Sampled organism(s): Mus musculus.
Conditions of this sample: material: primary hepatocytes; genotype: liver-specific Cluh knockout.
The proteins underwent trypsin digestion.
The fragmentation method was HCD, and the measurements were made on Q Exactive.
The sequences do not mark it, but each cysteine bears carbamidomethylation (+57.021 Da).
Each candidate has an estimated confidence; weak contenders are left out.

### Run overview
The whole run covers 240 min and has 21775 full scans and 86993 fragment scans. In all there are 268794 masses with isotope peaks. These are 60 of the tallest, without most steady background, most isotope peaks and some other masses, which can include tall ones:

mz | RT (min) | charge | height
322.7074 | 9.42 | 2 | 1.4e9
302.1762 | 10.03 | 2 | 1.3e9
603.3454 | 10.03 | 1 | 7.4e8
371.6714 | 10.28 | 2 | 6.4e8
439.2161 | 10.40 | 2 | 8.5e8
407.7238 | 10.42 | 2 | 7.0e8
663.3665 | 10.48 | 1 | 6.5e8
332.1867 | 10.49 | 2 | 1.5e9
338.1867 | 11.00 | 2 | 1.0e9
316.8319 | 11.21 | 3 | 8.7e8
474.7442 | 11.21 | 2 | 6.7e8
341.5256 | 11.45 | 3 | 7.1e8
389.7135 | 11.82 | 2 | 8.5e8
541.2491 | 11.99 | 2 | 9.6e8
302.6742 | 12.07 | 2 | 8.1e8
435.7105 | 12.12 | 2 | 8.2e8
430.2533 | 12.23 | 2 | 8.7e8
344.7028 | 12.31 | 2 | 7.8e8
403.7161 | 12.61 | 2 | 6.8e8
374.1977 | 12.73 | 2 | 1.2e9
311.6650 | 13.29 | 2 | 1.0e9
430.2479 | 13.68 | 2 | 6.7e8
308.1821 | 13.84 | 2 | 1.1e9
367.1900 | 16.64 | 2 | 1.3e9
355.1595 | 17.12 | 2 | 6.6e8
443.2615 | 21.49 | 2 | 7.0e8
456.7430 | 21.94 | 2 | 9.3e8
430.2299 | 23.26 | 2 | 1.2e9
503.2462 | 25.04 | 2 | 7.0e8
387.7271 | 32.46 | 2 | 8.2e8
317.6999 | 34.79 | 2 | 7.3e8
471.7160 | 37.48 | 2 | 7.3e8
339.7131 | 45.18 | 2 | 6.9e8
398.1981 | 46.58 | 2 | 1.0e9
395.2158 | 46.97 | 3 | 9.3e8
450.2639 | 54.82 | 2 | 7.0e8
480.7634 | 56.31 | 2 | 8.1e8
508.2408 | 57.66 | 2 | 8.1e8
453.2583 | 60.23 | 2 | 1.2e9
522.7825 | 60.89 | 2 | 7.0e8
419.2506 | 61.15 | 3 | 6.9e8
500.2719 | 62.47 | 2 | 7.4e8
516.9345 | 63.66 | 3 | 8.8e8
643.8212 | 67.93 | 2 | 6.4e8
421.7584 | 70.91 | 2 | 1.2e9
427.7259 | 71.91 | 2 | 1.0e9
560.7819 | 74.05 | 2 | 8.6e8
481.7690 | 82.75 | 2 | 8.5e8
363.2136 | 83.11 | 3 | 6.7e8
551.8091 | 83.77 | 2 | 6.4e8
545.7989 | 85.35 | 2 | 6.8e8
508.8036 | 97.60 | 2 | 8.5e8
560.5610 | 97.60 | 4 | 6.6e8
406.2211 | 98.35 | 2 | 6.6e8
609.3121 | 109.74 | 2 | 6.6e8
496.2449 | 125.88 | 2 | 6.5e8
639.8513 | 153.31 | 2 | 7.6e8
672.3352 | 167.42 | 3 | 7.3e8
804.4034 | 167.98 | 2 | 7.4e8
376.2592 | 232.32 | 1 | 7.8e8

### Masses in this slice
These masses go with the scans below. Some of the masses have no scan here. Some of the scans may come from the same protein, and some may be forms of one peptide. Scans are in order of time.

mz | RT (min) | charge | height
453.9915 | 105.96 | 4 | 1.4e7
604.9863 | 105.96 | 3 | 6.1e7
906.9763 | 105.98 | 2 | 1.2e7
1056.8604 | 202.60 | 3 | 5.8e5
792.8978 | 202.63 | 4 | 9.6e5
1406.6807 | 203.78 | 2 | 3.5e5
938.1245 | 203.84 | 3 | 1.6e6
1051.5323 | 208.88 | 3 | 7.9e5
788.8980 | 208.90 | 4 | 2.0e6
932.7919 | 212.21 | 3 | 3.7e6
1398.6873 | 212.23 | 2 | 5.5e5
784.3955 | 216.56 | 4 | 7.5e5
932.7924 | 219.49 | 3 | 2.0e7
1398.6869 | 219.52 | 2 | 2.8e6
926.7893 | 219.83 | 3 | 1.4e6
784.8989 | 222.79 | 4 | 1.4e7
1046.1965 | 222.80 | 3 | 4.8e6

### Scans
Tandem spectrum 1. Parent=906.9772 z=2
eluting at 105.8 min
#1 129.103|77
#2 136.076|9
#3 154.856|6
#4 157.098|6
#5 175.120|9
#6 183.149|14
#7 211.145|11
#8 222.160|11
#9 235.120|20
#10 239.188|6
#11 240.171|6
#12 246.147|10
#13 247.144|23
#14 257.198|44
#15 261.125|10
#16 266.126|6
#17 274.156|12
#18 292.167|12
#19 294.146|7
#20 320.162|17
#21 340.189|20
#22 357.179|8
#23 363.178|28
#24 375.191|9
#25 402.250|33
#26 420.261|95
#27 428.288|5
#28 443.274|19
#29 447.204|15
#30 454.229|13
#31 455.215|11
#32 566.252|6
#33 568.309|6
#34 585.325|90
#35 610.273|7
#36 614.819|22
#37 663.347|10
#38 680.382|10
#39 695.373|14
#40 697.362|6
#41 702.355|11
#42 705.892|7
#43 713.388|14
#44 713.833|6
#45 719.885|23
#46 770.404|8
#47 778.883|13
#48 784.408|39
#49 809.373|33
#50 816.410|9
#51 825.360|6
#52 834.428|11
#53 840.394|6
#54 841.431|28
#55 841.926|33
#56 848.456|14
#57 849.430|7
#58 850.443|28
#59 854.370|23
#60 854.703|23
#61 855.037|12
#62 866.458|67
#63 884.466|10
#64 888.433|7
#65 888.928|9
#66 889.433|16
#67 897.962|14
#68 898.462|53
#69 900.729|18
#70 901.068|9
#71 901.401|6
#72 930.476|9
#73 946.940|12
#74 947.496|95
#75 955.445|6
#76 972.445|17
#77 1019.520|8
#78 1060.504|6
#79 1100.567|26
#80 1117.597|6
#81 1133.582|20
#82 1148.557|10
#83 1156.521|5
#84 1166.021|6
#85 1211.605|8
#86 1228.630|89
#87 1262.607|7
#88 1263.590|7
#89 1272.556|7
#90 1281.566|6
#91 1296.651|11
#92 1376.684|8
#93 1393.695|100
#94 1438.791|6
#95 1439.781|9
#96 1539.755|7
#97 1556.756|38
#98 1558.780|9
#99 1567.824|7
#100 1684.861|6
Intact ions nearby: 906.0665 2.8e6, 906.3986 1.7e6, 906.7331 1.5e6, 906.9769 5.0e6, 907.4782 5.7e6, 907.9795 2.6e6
Best candidate: KKYPYWPHQPIENL
Probability correct: 0.99
Identified fragments: imm Y at 136.08; internal-PI-CO at 183.15; internal-PI at 211.15; internal-PH at 235.12; b2-H2O at 239.19; b2-NH3 at 240.17; y2 at 246.15; b2 at 257.20; internal-YP at 261.13; internal-HQ at 266.13; internal-KY at 292.17; internal-PIE at 340.19; y3-H2O at 357.18; internal-PHQ at 363.18; y3 at 375.19; b3-H2O at 402.25; b3 at 420.26; internal-PYW at 447.20; internal-PIEN at 454.23; y5-NH3 at 568.31; y5 at 585.33; internal-YPYW at 610.27; b9^2+ at 614.82; b10^2+ at 663.35; b5 at 680.38; y6-H2O at 695.37; internal-PHQPIE at 702.36; y6 at 713.39; b11^2+ at 719.89; y12^2+ at 778.88; b12^2+ at 784.41; internal-PYWPHQ at 809.37; y13-NH3^2+ at 834.43; b13^2+ at 841.43; b13^2+ 13C at 841.93; b6-H2O at 848.46; b6-NH3 at 849.43; y7 at 850.44; b6 at 866.46; precursor-H2O^2+ at 897.96; precursor-NH3^2+ at 898.46; y8-NH3 at 930.48; y8 at 947.50; b8 at 1100.57; y9 at 1133.58; b9-NH3 at 1211.61; b9 at 1228.63; y10 at 1296.65; y11-NH3 at 1376.68; y11 at 1393.70; y12 at 1556.76; b12 at 1567.82; y13 at 1684.86

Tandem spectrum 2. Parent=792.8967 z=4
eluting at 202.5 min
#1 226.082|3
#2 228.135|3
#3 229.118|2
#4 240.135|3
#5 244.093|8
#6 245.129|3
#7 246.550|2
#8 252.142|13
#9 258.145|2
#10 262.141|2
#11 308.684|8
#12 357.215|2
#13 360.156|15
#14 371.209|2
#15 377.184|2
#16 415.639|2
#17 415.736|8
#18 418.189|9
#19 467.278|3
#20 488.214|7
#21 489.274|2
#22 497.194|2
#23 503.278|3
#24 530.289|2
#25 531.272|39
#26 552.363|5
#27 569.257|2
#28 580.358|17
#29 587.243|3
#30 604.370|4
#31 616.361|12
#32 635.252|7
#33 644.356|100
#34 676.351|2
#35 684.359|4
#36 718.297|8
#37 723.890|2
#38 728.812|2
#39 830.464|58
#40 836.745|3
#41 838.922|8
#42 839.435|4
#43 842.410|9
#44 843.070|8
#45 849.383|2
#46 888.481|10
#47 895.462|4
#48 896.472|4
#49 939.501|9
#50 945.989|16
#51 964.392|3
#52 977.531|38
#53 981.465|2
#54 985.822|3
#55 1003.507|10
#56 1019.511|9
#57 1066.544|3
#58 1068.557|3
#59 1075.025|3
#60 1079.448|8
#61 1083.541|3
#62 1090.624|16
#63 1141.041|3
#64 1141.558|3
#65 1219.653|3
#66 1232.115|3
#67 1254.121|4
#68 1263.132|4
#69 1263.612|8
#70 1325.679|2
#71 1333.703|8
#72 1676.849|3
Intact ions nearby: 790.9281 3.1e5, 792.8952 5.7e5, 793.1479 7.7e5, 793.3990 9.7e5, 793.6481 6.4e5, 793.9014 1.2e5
Best candidate: M(ox)RNIIPFDQM(ox)TIDDLNEIFPETKLDK
Probability correct: 0.99
Identified fragments: internal-NI at 228.14; internal-ID at 229.12; internal-DQ at 244.09; internal-PF at 245.13; y2 at 262.14; y3-H2O at 357.22; internal-PFD at 360.16; b6^2+ at 371.21; y7^2+ at 415.74; b3 at 418.19; b4-CH4SO at 467.28; internal-PFDQ at 488.21; y8^2+ at 489.27; a4 at 503.28; b4 at 531.27; b5-CH4SO at 580.36; y5 at 604.37; a5 at 616.36; internal-PFDQM(ox) at 635.25; b5 at 644.36; internal-PETKLD at 684.36; y12^2+ at 723.89; y7 at 830.46; y14^2+ at 838.92; y21^3+ at 842.41; b7 at 888.48; y15^2+ at 895.46; b8-CH4SO at 939.50; y16^2+ at 945.99; y8 at 977.53; b8 at 1003.51; y17^2+ at 1019.51; y18-NH3^2+ at 1075.03; y18^2+ at 1083.54; y9 at 1090.62; y19^2+ at 1141.04; y10 at 1219.65; y21-H2O^2+ at 1254.12; y21^2+ at 1263.13; y11 at 1333.70; y14 at 1676.85

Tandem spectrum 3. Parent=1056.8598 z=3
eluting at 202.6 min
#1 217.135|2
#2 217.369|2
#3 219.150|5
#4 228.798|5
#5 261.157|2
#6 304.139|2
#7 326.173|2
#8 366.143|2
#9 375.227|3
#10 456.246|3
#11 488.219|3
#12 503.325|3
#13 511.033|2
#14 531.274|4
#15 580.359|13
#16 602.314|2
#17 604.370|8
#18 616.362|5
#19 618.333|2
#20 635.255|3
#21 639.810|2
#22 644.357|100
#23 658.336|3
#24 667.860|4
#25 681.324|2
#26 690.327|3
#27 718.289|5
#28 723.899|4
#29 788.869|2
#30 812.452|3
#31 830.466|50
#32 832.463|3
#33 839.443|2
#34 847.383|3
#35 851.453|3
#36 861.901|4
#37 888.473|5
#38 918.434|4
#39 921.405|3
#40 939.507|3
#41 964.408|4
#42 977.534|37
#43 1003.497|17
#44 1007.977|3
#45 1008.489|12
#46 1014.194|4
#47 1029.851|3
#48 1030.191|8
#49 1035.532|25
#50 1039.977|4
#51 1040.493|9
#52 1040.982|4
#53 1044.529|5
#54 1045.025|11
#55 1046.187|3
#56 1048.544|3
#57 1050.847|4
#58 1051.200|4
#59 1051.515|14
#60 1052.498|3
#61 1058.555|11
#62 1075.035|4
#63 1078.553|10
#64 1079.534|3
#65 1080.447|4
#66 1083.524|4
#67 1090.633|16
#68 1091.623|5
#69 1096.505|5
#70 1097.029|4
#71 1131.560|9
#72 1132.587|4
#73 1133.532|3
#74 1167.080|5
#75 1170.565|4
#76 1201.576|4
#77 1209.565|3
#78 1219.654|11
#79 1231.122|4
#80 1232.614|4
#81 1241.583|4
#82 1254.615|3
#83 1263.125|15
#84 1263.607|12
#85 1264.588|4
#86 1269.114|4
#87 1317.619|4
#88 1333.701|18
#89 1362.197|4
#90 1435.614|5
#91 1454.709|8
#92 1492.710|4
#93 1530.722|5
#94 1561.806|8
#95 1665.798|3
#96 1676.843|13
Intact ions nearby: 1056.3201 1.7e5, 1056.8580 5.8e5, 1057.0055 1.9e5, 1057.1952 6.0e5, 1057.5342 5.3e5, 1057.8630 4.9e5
Same neutral mass as scan 2, at another charge and at about the same time. Shared peaks include scan 2's y8, y9, y10, y11, y12^2+, y14, y18^2+ and y21^2+.
Best candidate: M(ox)RNIIPFDQM(ox)TIDDLNEIFPETKLDK
Probability correct: 0.99
Identified fragments: b2 at 304.14; y3 at 375.23; internal-PETK at 456.25; internal-PFDQ at 488.22; y4 at 503.33; b4 at 531.27; b5-CH4SO at 580.36; y5 at 604.37; a5 at 616.36; internal-PFDQM(ox) at 635.26; b10^2+ at 639.81; b5 at 644.36; y11-H2O^2+ at 658.34; b11-H2O^2+ at 681.32; b11^2+ at 690.33; y12^2+ at 723.90; y7-H2O at 812.45; y7 at 830.47; b14^2+ at 861.90; b7 at 888.47; b15^2+ at 918.43; b8-CH4SO at 939.51; y8 at 977.53; b8 at 1003.50; precursor-CH4SO^3+ at 1035.53; b17^2+ at 1039.98; precursor-H2O^3+ at 1050.85; precursor-NH3^3+ at 1051.20; y18-NH3^2+ at 1075.04; y18^2+ at 1083.52; y9 at 1090.63; b18^2+ at 1096.51; b9 at 1131.56; b20-H2O^2+ at 1209.57; y10 at 1219.65; y21-NH3^2+ at 1254.62; y21^2+ at 1263.13; y11 at 1333.70; b12 at 1492.71; y13 at 1561.81; y14 at 1676.84

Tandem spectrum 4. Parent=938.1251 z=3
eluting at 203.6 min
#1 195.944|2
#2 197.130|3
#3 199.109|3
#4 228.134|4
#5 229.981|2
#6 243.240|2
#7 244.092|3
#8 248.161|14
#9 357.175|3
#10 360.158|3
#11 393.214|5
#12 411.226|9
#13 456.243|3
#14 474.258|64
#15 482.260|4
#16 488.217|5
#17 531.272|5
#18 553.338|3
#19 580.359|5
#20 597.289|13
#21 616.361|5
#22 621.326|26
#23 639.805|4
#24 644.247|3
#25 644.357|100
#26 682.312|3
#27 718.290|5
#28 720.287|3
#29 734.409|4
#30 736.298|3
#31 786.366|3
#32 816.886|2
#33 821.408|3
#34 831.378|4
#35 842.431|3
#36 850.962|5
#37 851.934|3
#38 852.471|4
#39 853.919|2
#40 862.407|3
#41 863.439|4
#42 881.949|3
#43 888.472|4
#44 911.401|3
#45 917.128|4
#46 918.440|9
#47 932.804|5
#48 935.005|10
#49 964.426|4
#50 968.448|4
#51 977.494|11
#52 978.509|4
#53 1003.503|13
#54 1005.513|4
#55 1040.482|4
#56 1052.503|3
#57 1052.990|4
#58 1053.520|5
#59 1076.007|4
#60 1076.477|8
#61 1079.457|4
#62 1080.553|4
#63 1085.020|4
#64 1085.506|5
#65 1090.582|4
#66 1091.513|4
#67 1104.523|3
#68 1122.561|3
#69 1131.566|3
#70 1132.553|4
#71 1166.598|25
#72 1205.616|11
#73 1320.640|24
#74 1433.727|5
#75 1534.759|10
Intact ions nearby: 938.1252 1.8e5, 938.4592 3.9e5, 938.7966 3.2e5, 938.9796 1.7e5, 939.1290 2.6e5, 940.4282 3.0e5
Relative to scan 3, the neutral mass is about 356.20 Da lighter. Shared peaks include scan 3's b4, b5, b7, b8, b9, b10^2+ and b15^2+. Shifted by that mass: scan 3's y5 to 248.16 (y2 here), y7 to 474.26 (y4 here), y8 to 621.33 (y5 here), y11 to 977.49 (y8 here), y13 to 1205.62 (y10 here).
Best candidate: M(ox)RNIIPFDQM(ox)TIDDLNEIFPETK
Probability correct: 0.99
Identified fragments: internal-NI at 228.13; internal-DQ at 244.09; y2 at 248.16; internal-LNE at 357.18; internal-PFD at 360.16; y4-H2O at 456.24; y4 at 474.26; internal-PFDQ at 488.22; b4 at 531.27; b5-CH4SO at 580.36; a5 at 616.36; y5 at 621.33; b10^2+ at 639.81; b5 at 644.36; y6 at 734.41; internal-PFDQM(ox)T at 736.30; b7 at 888.47; b15^2+ at 918.44; y8 at 977.49; b8 at 1003.50; y18-H2O^2+ at 1076.01; y18^2+ at 1085.02; y9 at 1090.58; b9 at 1131.57; y19-H2O^2+ at 1132.55; y10 at 1205.62; y11 at 1320.64; y12 at 1433.73; y13 at 1534.76

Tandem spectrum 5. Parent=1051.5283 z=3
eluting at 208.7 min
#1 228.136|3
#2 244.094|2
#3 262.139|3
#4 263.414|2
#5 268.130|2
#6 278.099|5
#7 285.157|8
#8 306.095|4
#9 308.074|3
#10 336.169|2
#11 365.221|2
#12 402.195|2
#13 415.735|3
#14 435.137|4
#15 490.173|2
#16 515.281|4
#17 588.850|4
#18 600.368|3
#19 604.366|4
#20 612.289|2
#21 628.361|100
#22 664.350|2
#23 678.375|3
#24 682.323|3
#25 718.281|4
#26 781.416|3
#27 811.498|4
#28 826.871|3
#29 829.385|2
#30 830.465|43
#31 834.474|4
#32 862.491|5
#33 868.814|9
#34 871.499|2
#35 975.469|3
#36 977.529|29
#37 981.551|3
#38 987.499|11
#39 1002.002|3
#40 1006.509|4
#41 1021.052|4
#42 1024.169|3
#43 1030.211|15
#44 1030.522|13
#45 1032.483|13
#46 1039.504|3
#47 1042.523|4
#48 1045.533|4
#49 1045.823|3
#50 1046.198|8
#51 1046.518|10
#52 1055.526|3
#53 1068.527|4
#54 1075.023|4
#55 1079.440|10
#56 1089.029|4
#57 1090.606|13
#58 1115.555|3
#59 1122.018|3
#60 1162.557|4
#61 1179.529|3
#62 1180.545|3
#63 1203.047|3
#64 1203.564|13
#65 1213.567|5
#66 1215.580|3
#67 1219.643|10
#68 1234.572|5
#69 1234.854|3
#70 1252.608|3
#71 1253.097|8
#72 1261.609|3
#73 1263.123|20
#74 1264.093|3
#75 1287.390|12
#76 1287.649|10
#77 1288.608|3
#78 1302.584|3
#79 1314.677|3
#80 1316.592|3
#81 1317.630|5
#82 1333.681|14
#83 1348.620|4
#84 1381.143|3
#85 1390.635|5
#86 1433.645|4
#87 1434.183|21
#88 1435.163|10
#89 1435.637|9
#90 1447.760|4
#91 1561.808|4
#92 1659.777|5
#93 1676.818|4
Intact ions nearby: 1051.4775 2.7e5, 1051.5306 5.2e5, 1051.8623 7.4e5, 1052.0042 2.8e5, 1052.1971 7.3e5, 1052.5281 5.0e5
Against scan 3, the neutral mass is about 15.99 Da lighter. Recurring here: that scan's y5, y7, y8, y10, y11, y13, y14 and y21^2+. Moved by the same mass, divided by the ion's charge: scan 3's b4 to 515.28, b5 to 628.36, b8 to 987.50, b9 to 1115.56, b11^2+ to 682.32.
Best candidate: MRNIIPFDQM(ox)TIDDLNEIFPETKLDK
Probability correct: 0.99
Identified fragments: internal-NI at 228.14; internal-DQ at 244.09; y2 at 262.14; b3 at 402.20; y7^2+ at 415.74; b4 at 515.28; a5 at 600.37; y5 at 604.37; b5 at 628.36; b11^2+ at 682.32; y13^2+ at 781.42; y7 at 830.47; y8 at 977.53; b8 at 987.50; precursor-H2O^3+ at 1045.53; y18-NH3^2+ at 1075.02; y9 at 1090.61; b9 at 1115.56; y10 at 1219.64; y21^2+ at 1263.12; y11 at 1333.68; b23-NH3^2+ at 1381.14; y13 at 1561.81; y14 at 1676.82

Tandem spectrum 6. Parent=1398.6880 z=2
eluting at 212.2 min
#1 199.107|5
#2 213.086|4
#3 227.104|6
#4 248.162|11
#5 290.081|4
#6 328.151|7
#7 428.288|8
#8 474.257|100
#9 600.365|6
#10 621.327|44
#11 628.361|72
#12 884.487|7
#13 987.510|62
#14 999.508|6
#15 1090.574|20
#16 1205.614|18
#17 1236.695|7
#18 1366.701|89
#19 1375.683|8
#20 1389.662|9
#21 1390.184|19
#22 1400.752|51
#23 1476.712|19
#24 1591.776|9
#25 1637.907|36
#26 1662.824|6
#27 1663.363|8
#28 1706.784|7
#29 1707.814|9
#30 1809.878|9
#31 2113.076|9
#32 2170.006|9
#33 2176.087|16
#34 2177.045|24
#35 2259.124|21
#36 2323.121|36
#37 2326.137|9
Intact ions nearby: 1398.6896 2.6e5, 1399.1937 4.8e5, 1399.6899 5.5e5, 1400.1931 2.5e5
Compared with scan 4, this peptide measures about 15.99 Da lighter. Shared peaks include scan 4's y2, y4, y5, y9 and y10. Shifted by that mass: scan 4's b5 to 628.36, b8 to 987.51.
Best candidate: MRNIIPFDQM(ox)TIDDLNEIFPETK
Probability correct: 0.90
Identified fragments: internal-PE-CO at 199.11; internal-PE at 227.10; y2 at 248.16; internal-PET at 328.15; y4 at 474.26; a5 at 600.37; y5 at 621.33; b5 at 628.36; b8 at 987.51; y9 at 1090.57; y10 at 1205.61; precursor-H2O^2+ at 1389.66; precursor-NH3^2+ at 1390.18; b12 at 1476.71; b13 at 1591.78; b14 at 1706.78; y15 at 1809.88; b19-CH4SO at 2259.12; b19 at 2323.12

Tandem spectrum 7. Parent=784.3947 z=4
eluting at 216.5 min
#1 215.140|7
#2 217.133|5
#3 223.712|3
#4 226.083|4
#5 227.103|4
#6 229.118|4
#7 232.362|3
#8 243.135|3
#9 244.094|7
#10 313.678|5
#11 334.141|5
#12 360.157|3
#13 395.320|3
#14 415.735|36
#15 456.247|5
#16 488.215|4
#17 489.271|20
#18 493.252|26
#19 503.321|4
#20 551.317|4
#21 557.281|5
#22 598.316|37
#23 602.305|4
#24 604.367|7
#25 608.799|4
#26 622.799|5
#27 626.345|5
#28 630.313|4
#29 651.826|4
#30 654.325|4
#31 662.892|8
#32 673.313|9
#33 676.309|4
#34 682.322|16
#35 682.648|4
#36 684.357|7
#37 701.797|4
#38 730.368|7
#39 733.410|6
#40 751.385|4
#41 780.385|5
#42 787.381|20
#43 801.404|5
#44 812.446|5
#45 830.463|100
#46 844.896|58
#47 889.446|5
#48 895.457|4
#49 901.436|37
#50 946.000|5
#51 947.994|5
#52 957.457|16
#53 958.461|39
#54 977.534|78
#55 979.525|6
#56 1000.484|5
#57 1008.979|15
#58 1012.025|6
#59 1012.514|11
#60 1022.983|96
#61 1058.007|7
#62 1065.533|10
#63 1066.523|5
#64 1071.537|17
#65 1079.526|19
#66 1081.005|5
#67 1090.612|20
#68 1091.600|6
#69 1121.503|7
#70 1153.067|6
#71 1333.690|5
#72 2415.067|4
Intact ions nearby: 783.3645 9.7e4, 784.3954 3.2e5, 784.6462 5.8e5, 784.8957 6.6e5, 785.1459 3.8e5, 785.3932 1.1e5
Best candidate: unidentified

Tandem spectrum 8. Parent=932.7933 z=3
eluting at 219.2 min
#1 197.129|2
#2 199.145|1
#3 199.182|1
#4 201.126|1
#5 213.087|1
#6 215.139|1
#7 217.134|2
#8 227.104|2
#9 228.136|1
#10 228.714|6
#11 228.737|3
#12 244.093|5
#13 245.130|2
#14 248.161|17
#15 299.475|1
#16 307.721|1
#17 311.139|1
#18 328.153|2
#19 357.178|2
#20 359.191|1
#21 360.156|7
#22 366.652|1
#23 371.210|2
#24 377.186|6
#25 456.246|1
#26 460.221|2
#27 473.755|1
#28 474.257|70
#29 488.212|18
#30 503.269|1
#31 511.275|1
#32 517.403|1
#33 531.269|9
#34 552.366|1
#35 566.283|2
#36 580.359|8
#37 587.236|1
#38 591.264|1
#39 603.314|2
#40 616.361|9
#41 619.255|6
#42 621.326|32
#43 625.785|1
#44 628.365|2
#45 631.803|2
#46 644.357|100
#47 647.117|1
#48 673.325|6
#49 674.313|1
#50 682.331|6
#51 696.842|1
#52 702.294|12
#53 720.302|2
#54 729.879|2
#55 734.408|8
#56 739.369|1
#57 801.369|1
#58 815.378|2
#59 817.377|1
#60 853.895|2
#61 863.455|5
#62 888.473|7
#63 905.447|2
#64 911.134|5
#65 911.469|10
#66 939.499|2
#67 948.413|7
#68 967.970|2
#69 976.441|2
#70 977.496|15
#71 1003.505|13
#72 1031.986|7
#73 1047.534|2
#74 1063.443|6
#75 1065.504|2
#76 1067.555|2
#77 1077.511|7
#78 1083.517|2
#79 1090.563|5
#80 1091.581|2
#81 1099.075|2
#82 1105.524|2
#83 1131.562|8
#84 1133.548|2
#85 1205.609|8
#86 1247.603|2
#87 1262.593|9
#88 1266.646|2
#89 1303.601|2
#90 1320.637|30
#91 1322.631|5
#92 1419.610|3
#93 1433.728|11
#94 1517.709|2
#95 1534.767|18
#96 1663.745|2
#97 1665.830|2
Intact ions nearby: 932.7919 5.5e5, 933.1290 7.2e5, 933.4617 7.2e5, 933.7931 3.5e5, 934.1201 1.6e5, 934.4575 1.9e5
Same neutral mass as scan 6, in a different charge state, but 7 min later. A modification may sit on another residue here, which would move the fragments between the two sites. Recurring here: scan 6's y2, y4, y5, y9 and y10.
Best candidate: M(ox)RNIIPFDQMTIDDLNEIFPETK
Probability correct: 0.99
Identified fragments: internal-TI-H2O at 197.13; internal-TI at 215.14; internal-PF-CO at 217.13; internal-PE at 227.10; internal-NI at 228.14; internal-DQ at 244.09; internal-PF at 245.13; y2 at 248.16; internal-PET at 328.15; internal-LNE at 357.18; y3-H2O at 359.19; internal-PFD at 360.16; b6^2+ at 371.21; y4-H2O at 456.25; y4 at 474.26; internal-PFDQ at 488.21; b4 at 531.27; b9^2+ at 566.28; b5-CH4SO at 580.36; y10^2+ at 603.31; a5 at 616.36; internal-PFDQM at 619.26; y5 at 621.33; b10^2+ at 631.80; b5 at 644.36; b11-H2O^2+ at 673.33; b11^2+ at 682.33; internal-PFDQMT at 720.30; b12-H2O^2+ at 729.88; y6 at 734.41; b14^2+ at 853.90; y7 at 863.46; b7 at 888.47; y8 at 977.50; b8 at 1003.51; b17^2+ at 1031.99; y9 at 1090.56; b9 at 1131.56; y19^2+ at 1133.55; y10 at 1205.61; b10 at 1262.59; y11-NH3 at 1303.60; y11 at 1320.64; y12 at 1433.73; y13 at 1534.77; y14 at 1665.83

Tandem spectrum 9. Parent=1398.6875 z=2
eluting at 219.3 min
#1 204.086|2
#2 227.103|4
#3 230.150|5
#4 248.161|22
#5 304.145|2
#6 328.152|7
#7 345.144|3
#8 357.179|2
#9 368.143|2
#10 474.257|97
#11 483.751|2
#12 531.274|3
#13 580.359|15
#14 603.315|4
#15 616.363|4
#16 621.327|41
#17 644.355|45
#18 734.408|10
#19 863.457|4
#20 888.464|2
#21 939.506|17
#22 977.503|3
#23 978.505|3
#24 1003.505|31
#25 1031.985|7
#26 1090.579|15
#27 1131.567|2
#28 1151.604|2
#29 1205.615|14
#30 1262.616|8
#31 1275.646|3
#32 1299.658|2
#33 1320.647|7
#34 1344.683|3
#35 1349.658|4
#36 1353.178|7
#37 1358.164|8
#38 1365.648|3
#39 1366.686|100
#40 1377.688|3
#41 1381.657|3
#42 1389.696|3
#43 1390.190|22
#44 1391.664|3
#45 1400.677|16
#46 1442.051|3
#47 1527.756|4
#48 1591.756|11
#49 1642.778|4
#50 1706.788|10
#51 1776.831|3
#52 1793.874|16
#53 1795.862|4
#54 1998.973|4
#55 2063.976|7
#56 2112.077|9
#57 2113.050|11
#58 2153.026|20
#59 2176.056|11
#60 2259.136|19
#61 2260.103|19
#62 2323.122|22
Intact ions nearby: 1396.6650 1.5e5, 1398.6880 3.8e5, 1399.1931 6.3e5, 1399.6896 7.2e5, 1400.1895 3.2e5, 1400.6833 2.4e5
Same precursor as scan 6, but 7 min later. A modification may sit on another residue here, which would move the fragments between the two sites. The peaks in common include that scan's b13, b14, b19, y2, y4, y5, y9 and y10.
Best candidate: M(ox)RNIIPFDQMTIDDLNEIFPETK
Probability correct: 0.99
Identified fragments: internal-PE at 227.10; y2-H2O at 230.15; y2 at 248.16; b2 at 304.15; internal-PET at 328.15; internal-LNE at 357.18; y4 at 474.26; b4 at 531.27; b5-CH4SO at 580.36; y5-H2O at 603.32; a5 at 616.36; y5 at 621.33; b5 at 644.36; y6 at 734.41; y7 at 863.46; b7 at 888.46; b8-CH4SO at 939.51; y8 at 977.50; y8 13C at 978.51; b8 at 1003.51; b17^2+ at 1031.99; y9 at 1090.58; b9 at 1131.57; y10 at 1205.62; b10 at 1262.62; b11-CH4SO at 1299.66; y11 at 1320.65; precursor-CH4SO^2+ at 1366.69; precursor-H2O^2+ at 1389.70; precursor-NH3^2+ at 1390.19; b13 at 1591.76; b14 at 1706.79; y15-NH3 at 1776.83; y15 at 1793.87; b17-CH4SO at 1998.97; y18 at 2153.03; b18 at 2176.06; b19 at 2323.12

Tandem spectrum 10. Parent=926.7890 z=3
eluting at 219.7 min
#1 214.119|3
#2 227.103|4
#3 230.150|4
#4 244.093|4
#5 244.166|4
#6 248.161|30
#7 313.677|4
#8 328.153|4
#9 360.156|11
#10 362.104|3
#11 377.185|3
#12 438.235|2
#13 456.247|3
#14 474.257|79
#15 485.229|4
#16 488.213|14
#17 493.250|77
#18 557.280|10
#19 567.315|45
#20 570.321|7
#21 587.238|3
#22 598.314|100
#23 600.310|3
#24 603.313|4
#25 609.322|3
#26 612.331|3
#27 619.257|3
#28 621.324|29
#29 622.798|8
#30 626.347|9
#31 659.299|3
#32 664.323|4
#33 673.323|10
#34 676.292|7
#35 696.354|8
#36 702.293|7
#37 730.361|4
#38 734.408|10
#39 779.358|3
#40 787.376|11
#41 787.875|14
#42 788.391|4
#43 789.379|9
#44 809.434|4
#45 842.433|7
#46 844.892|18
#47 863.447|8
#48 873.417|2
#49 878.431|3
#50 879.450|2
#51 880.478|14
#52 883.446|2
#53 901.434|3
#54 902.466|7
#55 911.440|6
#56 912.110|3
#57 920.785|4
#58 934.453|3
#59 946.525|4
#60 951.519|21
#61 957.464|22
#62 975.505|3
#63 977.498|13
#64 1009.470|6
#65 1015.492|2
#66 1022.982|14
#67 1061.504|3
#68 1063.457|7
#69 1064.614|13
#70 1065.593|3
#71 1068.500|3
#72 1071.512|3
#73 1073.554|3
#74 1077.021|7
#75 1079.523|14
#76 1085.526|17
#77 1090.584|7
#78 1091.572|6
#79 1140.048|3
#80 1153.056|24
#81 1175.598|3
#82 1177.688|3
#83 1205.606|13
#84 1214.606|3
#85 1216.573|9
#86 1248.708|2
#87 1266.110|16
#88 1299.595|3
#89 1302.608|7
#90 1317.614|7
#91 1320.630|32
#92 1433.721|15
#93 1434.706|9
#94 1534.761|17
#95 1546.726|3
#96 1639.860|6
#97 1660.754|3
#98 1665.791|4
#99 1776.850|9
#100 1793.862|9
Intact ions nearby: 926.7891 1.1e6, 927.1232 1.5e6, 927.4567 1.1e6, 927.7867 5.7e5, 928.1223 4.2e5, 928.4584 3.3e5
Best candidate: none found

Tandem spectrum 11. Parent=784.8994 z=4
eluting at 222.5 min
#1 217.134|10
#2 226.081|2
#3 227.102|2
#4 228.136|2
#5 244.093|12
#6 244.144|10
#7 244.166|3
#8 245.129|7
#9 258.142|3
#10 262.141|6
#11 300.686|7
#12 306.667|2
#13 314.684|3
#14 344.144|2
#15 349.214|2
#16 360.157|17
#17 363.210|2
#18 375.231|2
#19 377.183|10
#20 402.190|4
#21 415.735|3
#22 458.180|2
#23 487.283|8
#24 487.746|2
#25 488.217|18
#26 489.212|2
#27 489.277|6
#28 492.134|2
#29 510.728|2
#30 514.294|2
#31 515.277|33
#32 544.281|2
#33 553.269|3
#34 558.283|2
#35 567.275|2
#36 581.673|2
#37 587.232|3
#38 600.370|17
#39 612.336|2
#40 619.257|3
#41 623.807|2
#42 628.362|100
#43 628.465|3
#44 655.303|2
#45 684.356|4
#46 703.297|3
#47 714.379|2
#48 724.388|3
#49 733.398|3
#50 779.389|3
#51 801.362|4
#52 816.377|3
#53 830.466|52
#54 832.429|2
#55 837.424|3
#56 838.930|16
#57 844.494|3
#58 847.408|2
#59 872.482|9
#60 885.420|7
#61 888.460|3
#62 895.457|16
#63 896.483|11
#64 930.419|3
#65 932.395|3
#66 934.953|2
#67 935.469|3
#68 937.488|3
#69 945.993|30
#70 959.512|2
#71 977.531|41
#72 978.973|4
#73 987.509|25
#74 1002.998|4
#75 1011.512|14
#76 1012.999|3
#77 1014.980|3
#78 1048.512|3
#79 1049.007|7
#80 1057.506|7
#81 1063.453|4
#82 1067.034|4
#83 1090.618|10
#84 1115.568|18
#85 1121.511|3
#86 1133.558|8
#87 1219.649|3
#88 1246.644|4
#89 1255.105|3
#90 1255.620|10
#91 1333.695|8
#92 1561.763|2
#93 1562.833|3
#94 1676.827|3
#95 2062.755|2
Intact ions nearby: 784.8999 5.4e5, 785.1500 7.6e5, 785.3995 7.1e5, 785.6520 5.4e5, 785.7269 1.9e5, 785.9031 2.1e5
Against scan 5, this peptide measures about 15.99 Da lighter. Recurring here: that scan's y2, y7, y7^2+, y8, y9, y10, y11 and y14. Shifted by that mass, divided by the ion's charge: scan 5's y21^2+ to 1255.11.
Best candidate: MRNIIPFDQMTIDDLNEIFPETKLDK
Probability correct: 0.99
Identified fragments: internal-PF-CO at 217.13; internal-PE at 227.10; internal-NI at 228.14; internal-DQ at 244.09; internal-PF at 245.13; b4^2+ at 258.14; y2 at 262.14; b5^2+ at 314.68; internal-IDD at 344.14; internal-PFD at 360.16; b6^2+ at 363.21; y3 at 375.23; b3 at 402.19; y7^2+ at 415.74; a4 at 487.28; internal-PFDQ at 488.22; y8^2+ at 489.28; b4 at 515.28; b9^2+ at 558.28; a5 at 600.37; internal-PFDQM at 619.26; b10^2+ at 623.81; b5 at 628.36; internal-PETKLD at 684.36; y6 at 733.40; b13-H2O^2+ at 779.39; y7 at 830.47; y14^2+ at 838.93; b7 at 872.48; y15^2+ at 895.46; y16-NH3^2+ at 937.49; y16^2+ at 945.99; y8-H2O at 959.51; y8 at 977.53; b8 at 987.51; y17-NH3^2+ at 1003.00; y17^2+ at 1011.51; b17-H2O^2+ at 1014.98; y18-NH3^2+ at 1067.03; y9 at 1090.62; b9 at 1115.57; y10 at 1219.65; y21^2+ at 1255.11; y11 at 1333.70; y14 at 1676.83

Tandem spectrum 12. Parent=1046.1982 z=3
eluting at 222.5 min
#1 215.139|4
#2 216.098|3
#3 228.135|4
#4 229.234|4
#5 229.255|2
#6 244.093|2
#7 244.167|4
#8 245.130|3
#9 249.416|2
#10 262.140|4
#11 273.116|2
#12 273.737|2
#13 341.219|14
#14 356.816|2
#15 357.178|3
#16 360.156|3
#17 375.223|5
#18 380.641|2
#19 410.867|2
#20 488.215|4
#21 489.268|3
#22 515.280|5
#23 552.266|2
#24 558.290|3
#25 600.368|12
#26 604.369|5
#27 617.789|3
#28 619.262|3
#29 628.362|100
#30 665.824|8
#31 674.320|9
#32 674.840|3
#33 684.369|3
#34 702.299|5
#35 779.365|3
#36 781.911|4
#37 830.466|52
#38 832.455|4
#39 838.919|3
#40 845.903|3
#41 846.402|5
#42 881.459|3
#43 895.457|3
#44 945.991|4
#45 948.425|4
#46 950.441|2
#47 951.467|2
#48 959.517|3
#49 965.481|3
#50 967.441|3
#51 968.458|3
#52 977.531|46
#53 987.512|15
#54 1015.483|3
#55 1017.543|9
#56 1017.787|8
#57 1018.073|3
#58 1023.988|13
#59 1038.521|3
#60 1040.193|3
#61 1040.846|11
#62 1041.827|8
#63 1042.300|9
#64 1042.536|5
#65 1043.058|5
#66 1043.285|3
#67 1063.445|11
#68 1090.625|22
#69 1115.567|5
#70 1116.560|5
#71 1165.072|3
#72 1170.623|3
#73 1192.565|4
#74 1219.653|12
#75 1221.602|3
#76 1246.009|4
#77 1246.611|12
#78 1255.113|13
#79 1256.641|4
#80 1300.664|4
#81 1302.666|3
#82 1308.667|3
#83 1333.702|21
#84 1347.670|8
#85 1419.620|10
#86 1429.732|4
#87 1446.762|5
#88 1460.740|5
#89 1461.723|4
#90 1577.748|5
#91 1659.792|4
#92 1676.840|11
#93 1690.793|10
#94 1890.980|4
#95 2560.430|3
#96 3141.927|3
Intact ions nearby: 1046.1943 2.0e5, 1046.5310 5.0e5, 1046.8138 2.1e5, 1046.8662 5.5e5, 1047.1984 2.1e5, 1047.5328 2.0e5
The same neutral mass as scan 11, at another charge and at about the same time. Shared peaks include scan 11's y9, y10, y11, y14, y14^2+, y15^2+, y16^2+ and y21^2+.
Best candidate: MRNIIPFDQMTIDDLNEIFPETKLDK
Probability correct: 0.99
Identified fragments: internal-TI at 215.14; internal-DQ-CO at 216.10; internal-NI at 228.14; internal-DQ at 244.09; internal-PF at 245.13; y2 at 262.14; internal-NII at 341.22; internal-LNE at 357.18; internal-PFD at 360.16; y3 at 375.22; internal-PFDQ at 488.22; y8^2+ at 489.27; b4 at 515.28; b9^2+ at 558.29; a5 at 600.37; y5 at 604.37; b5 at 628.36; b11-NH3^2+ at 665.82; b11^2+ at 674.32; y7 at 830.47; y14^2+ at 838.92; b14^2+ at 845.90; b14^2+ 13C at 846.40; y15^2+ at 895.46; y16^2+ at 945.99; y8-H2O at 959.52; y8 at 977.53; b8 at 987.51; b17-NH3^2+ at 1015.48; b17^2+ at 1023.99; precursor-H2O^3+ at 1040.19; y9 at 1090.63; b9 at 1115.57; y10 at 1219.65; b10 at 1246.61; y21^2+ at 1255.11; y22-H2O^2+ at 1302.67; y11 at 1333.70; b11 at 1347.67; y12 at 1446.76; b12 at 1460.74; y14-NH3 at 1659.79; y14 at 1676.84; b14 at 1690.79; y16 at 1890.98

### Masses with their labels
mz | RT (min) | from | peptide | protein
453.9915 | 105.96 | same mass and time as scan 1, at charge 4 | KKYPYWPHQPIENL | Atp5pd
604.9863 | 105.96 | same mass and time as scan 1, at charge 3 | KKYPYWPHQPIENL | Atp5pd
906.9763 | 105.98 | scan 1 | KKYPYWPHQPIENL | Atp5pd
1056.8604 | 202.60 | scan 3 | M(ox)RNIIPFDQM(ox)TIDDLNEIFPETKLDK | Atp5pd
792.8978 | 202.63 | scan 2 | M(ox)RNIIPFDQM(ox)TIDDLNEIFPETKLDK | Atp5pd
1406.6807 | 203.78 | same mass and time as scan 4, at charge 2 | M(ox)RNIIPFDQM(ox)TIDDLNEIFPETK | Atp5pd
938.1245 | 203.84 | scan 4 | M(ox)RNIIPFDQM(ox)TIDDLNEIFPETK | Atp5pd
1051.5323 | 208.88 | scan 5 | MRNIIPFDQM(ox)TIDDLNEIFPETKLDK | Atp5pd
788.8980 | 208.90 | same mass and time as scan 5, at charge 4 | MRNIIPFDQM(ox)TIDDLNEIFPETKLDK | Atp5pd
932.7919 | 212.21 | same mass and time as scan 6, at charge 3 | MRNIIPFDQM(ox)TIDDLNEIFPETK | Atp5pd
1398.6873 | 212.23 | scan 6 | MRNIIPFDQM(ox)TIDDLNEIFPETK | Atp5pd
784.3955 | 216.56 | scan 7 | unknown | -
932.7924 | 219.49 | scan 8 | M(ox)RNIIPFDQMTIDDLNEIFPETK | Atp5pd
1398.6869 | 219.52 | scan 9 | M(ox)RNIIPFDQMTIDDLNEIFPETK | Atp5pd
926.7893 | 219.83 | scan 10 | unknown | -
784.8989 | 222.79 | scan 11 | MRNIIPFDQMTIDDLNEIFPETKLDK | Atp5pd
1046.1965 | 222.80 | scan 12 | MRNIIPFDQMTIDDLNEIFPETKLDK | Atp5pd

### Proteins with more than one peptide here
- Scans 1, 2, 3, 4, 5, 6, 8, 9, 11 and 12: 3 peptides of ATP synthase peripheral stalk subunit d, mitochondrial (Atp5pd, Q9DCX2). These scans cover residues 122-161 of its 161 residues.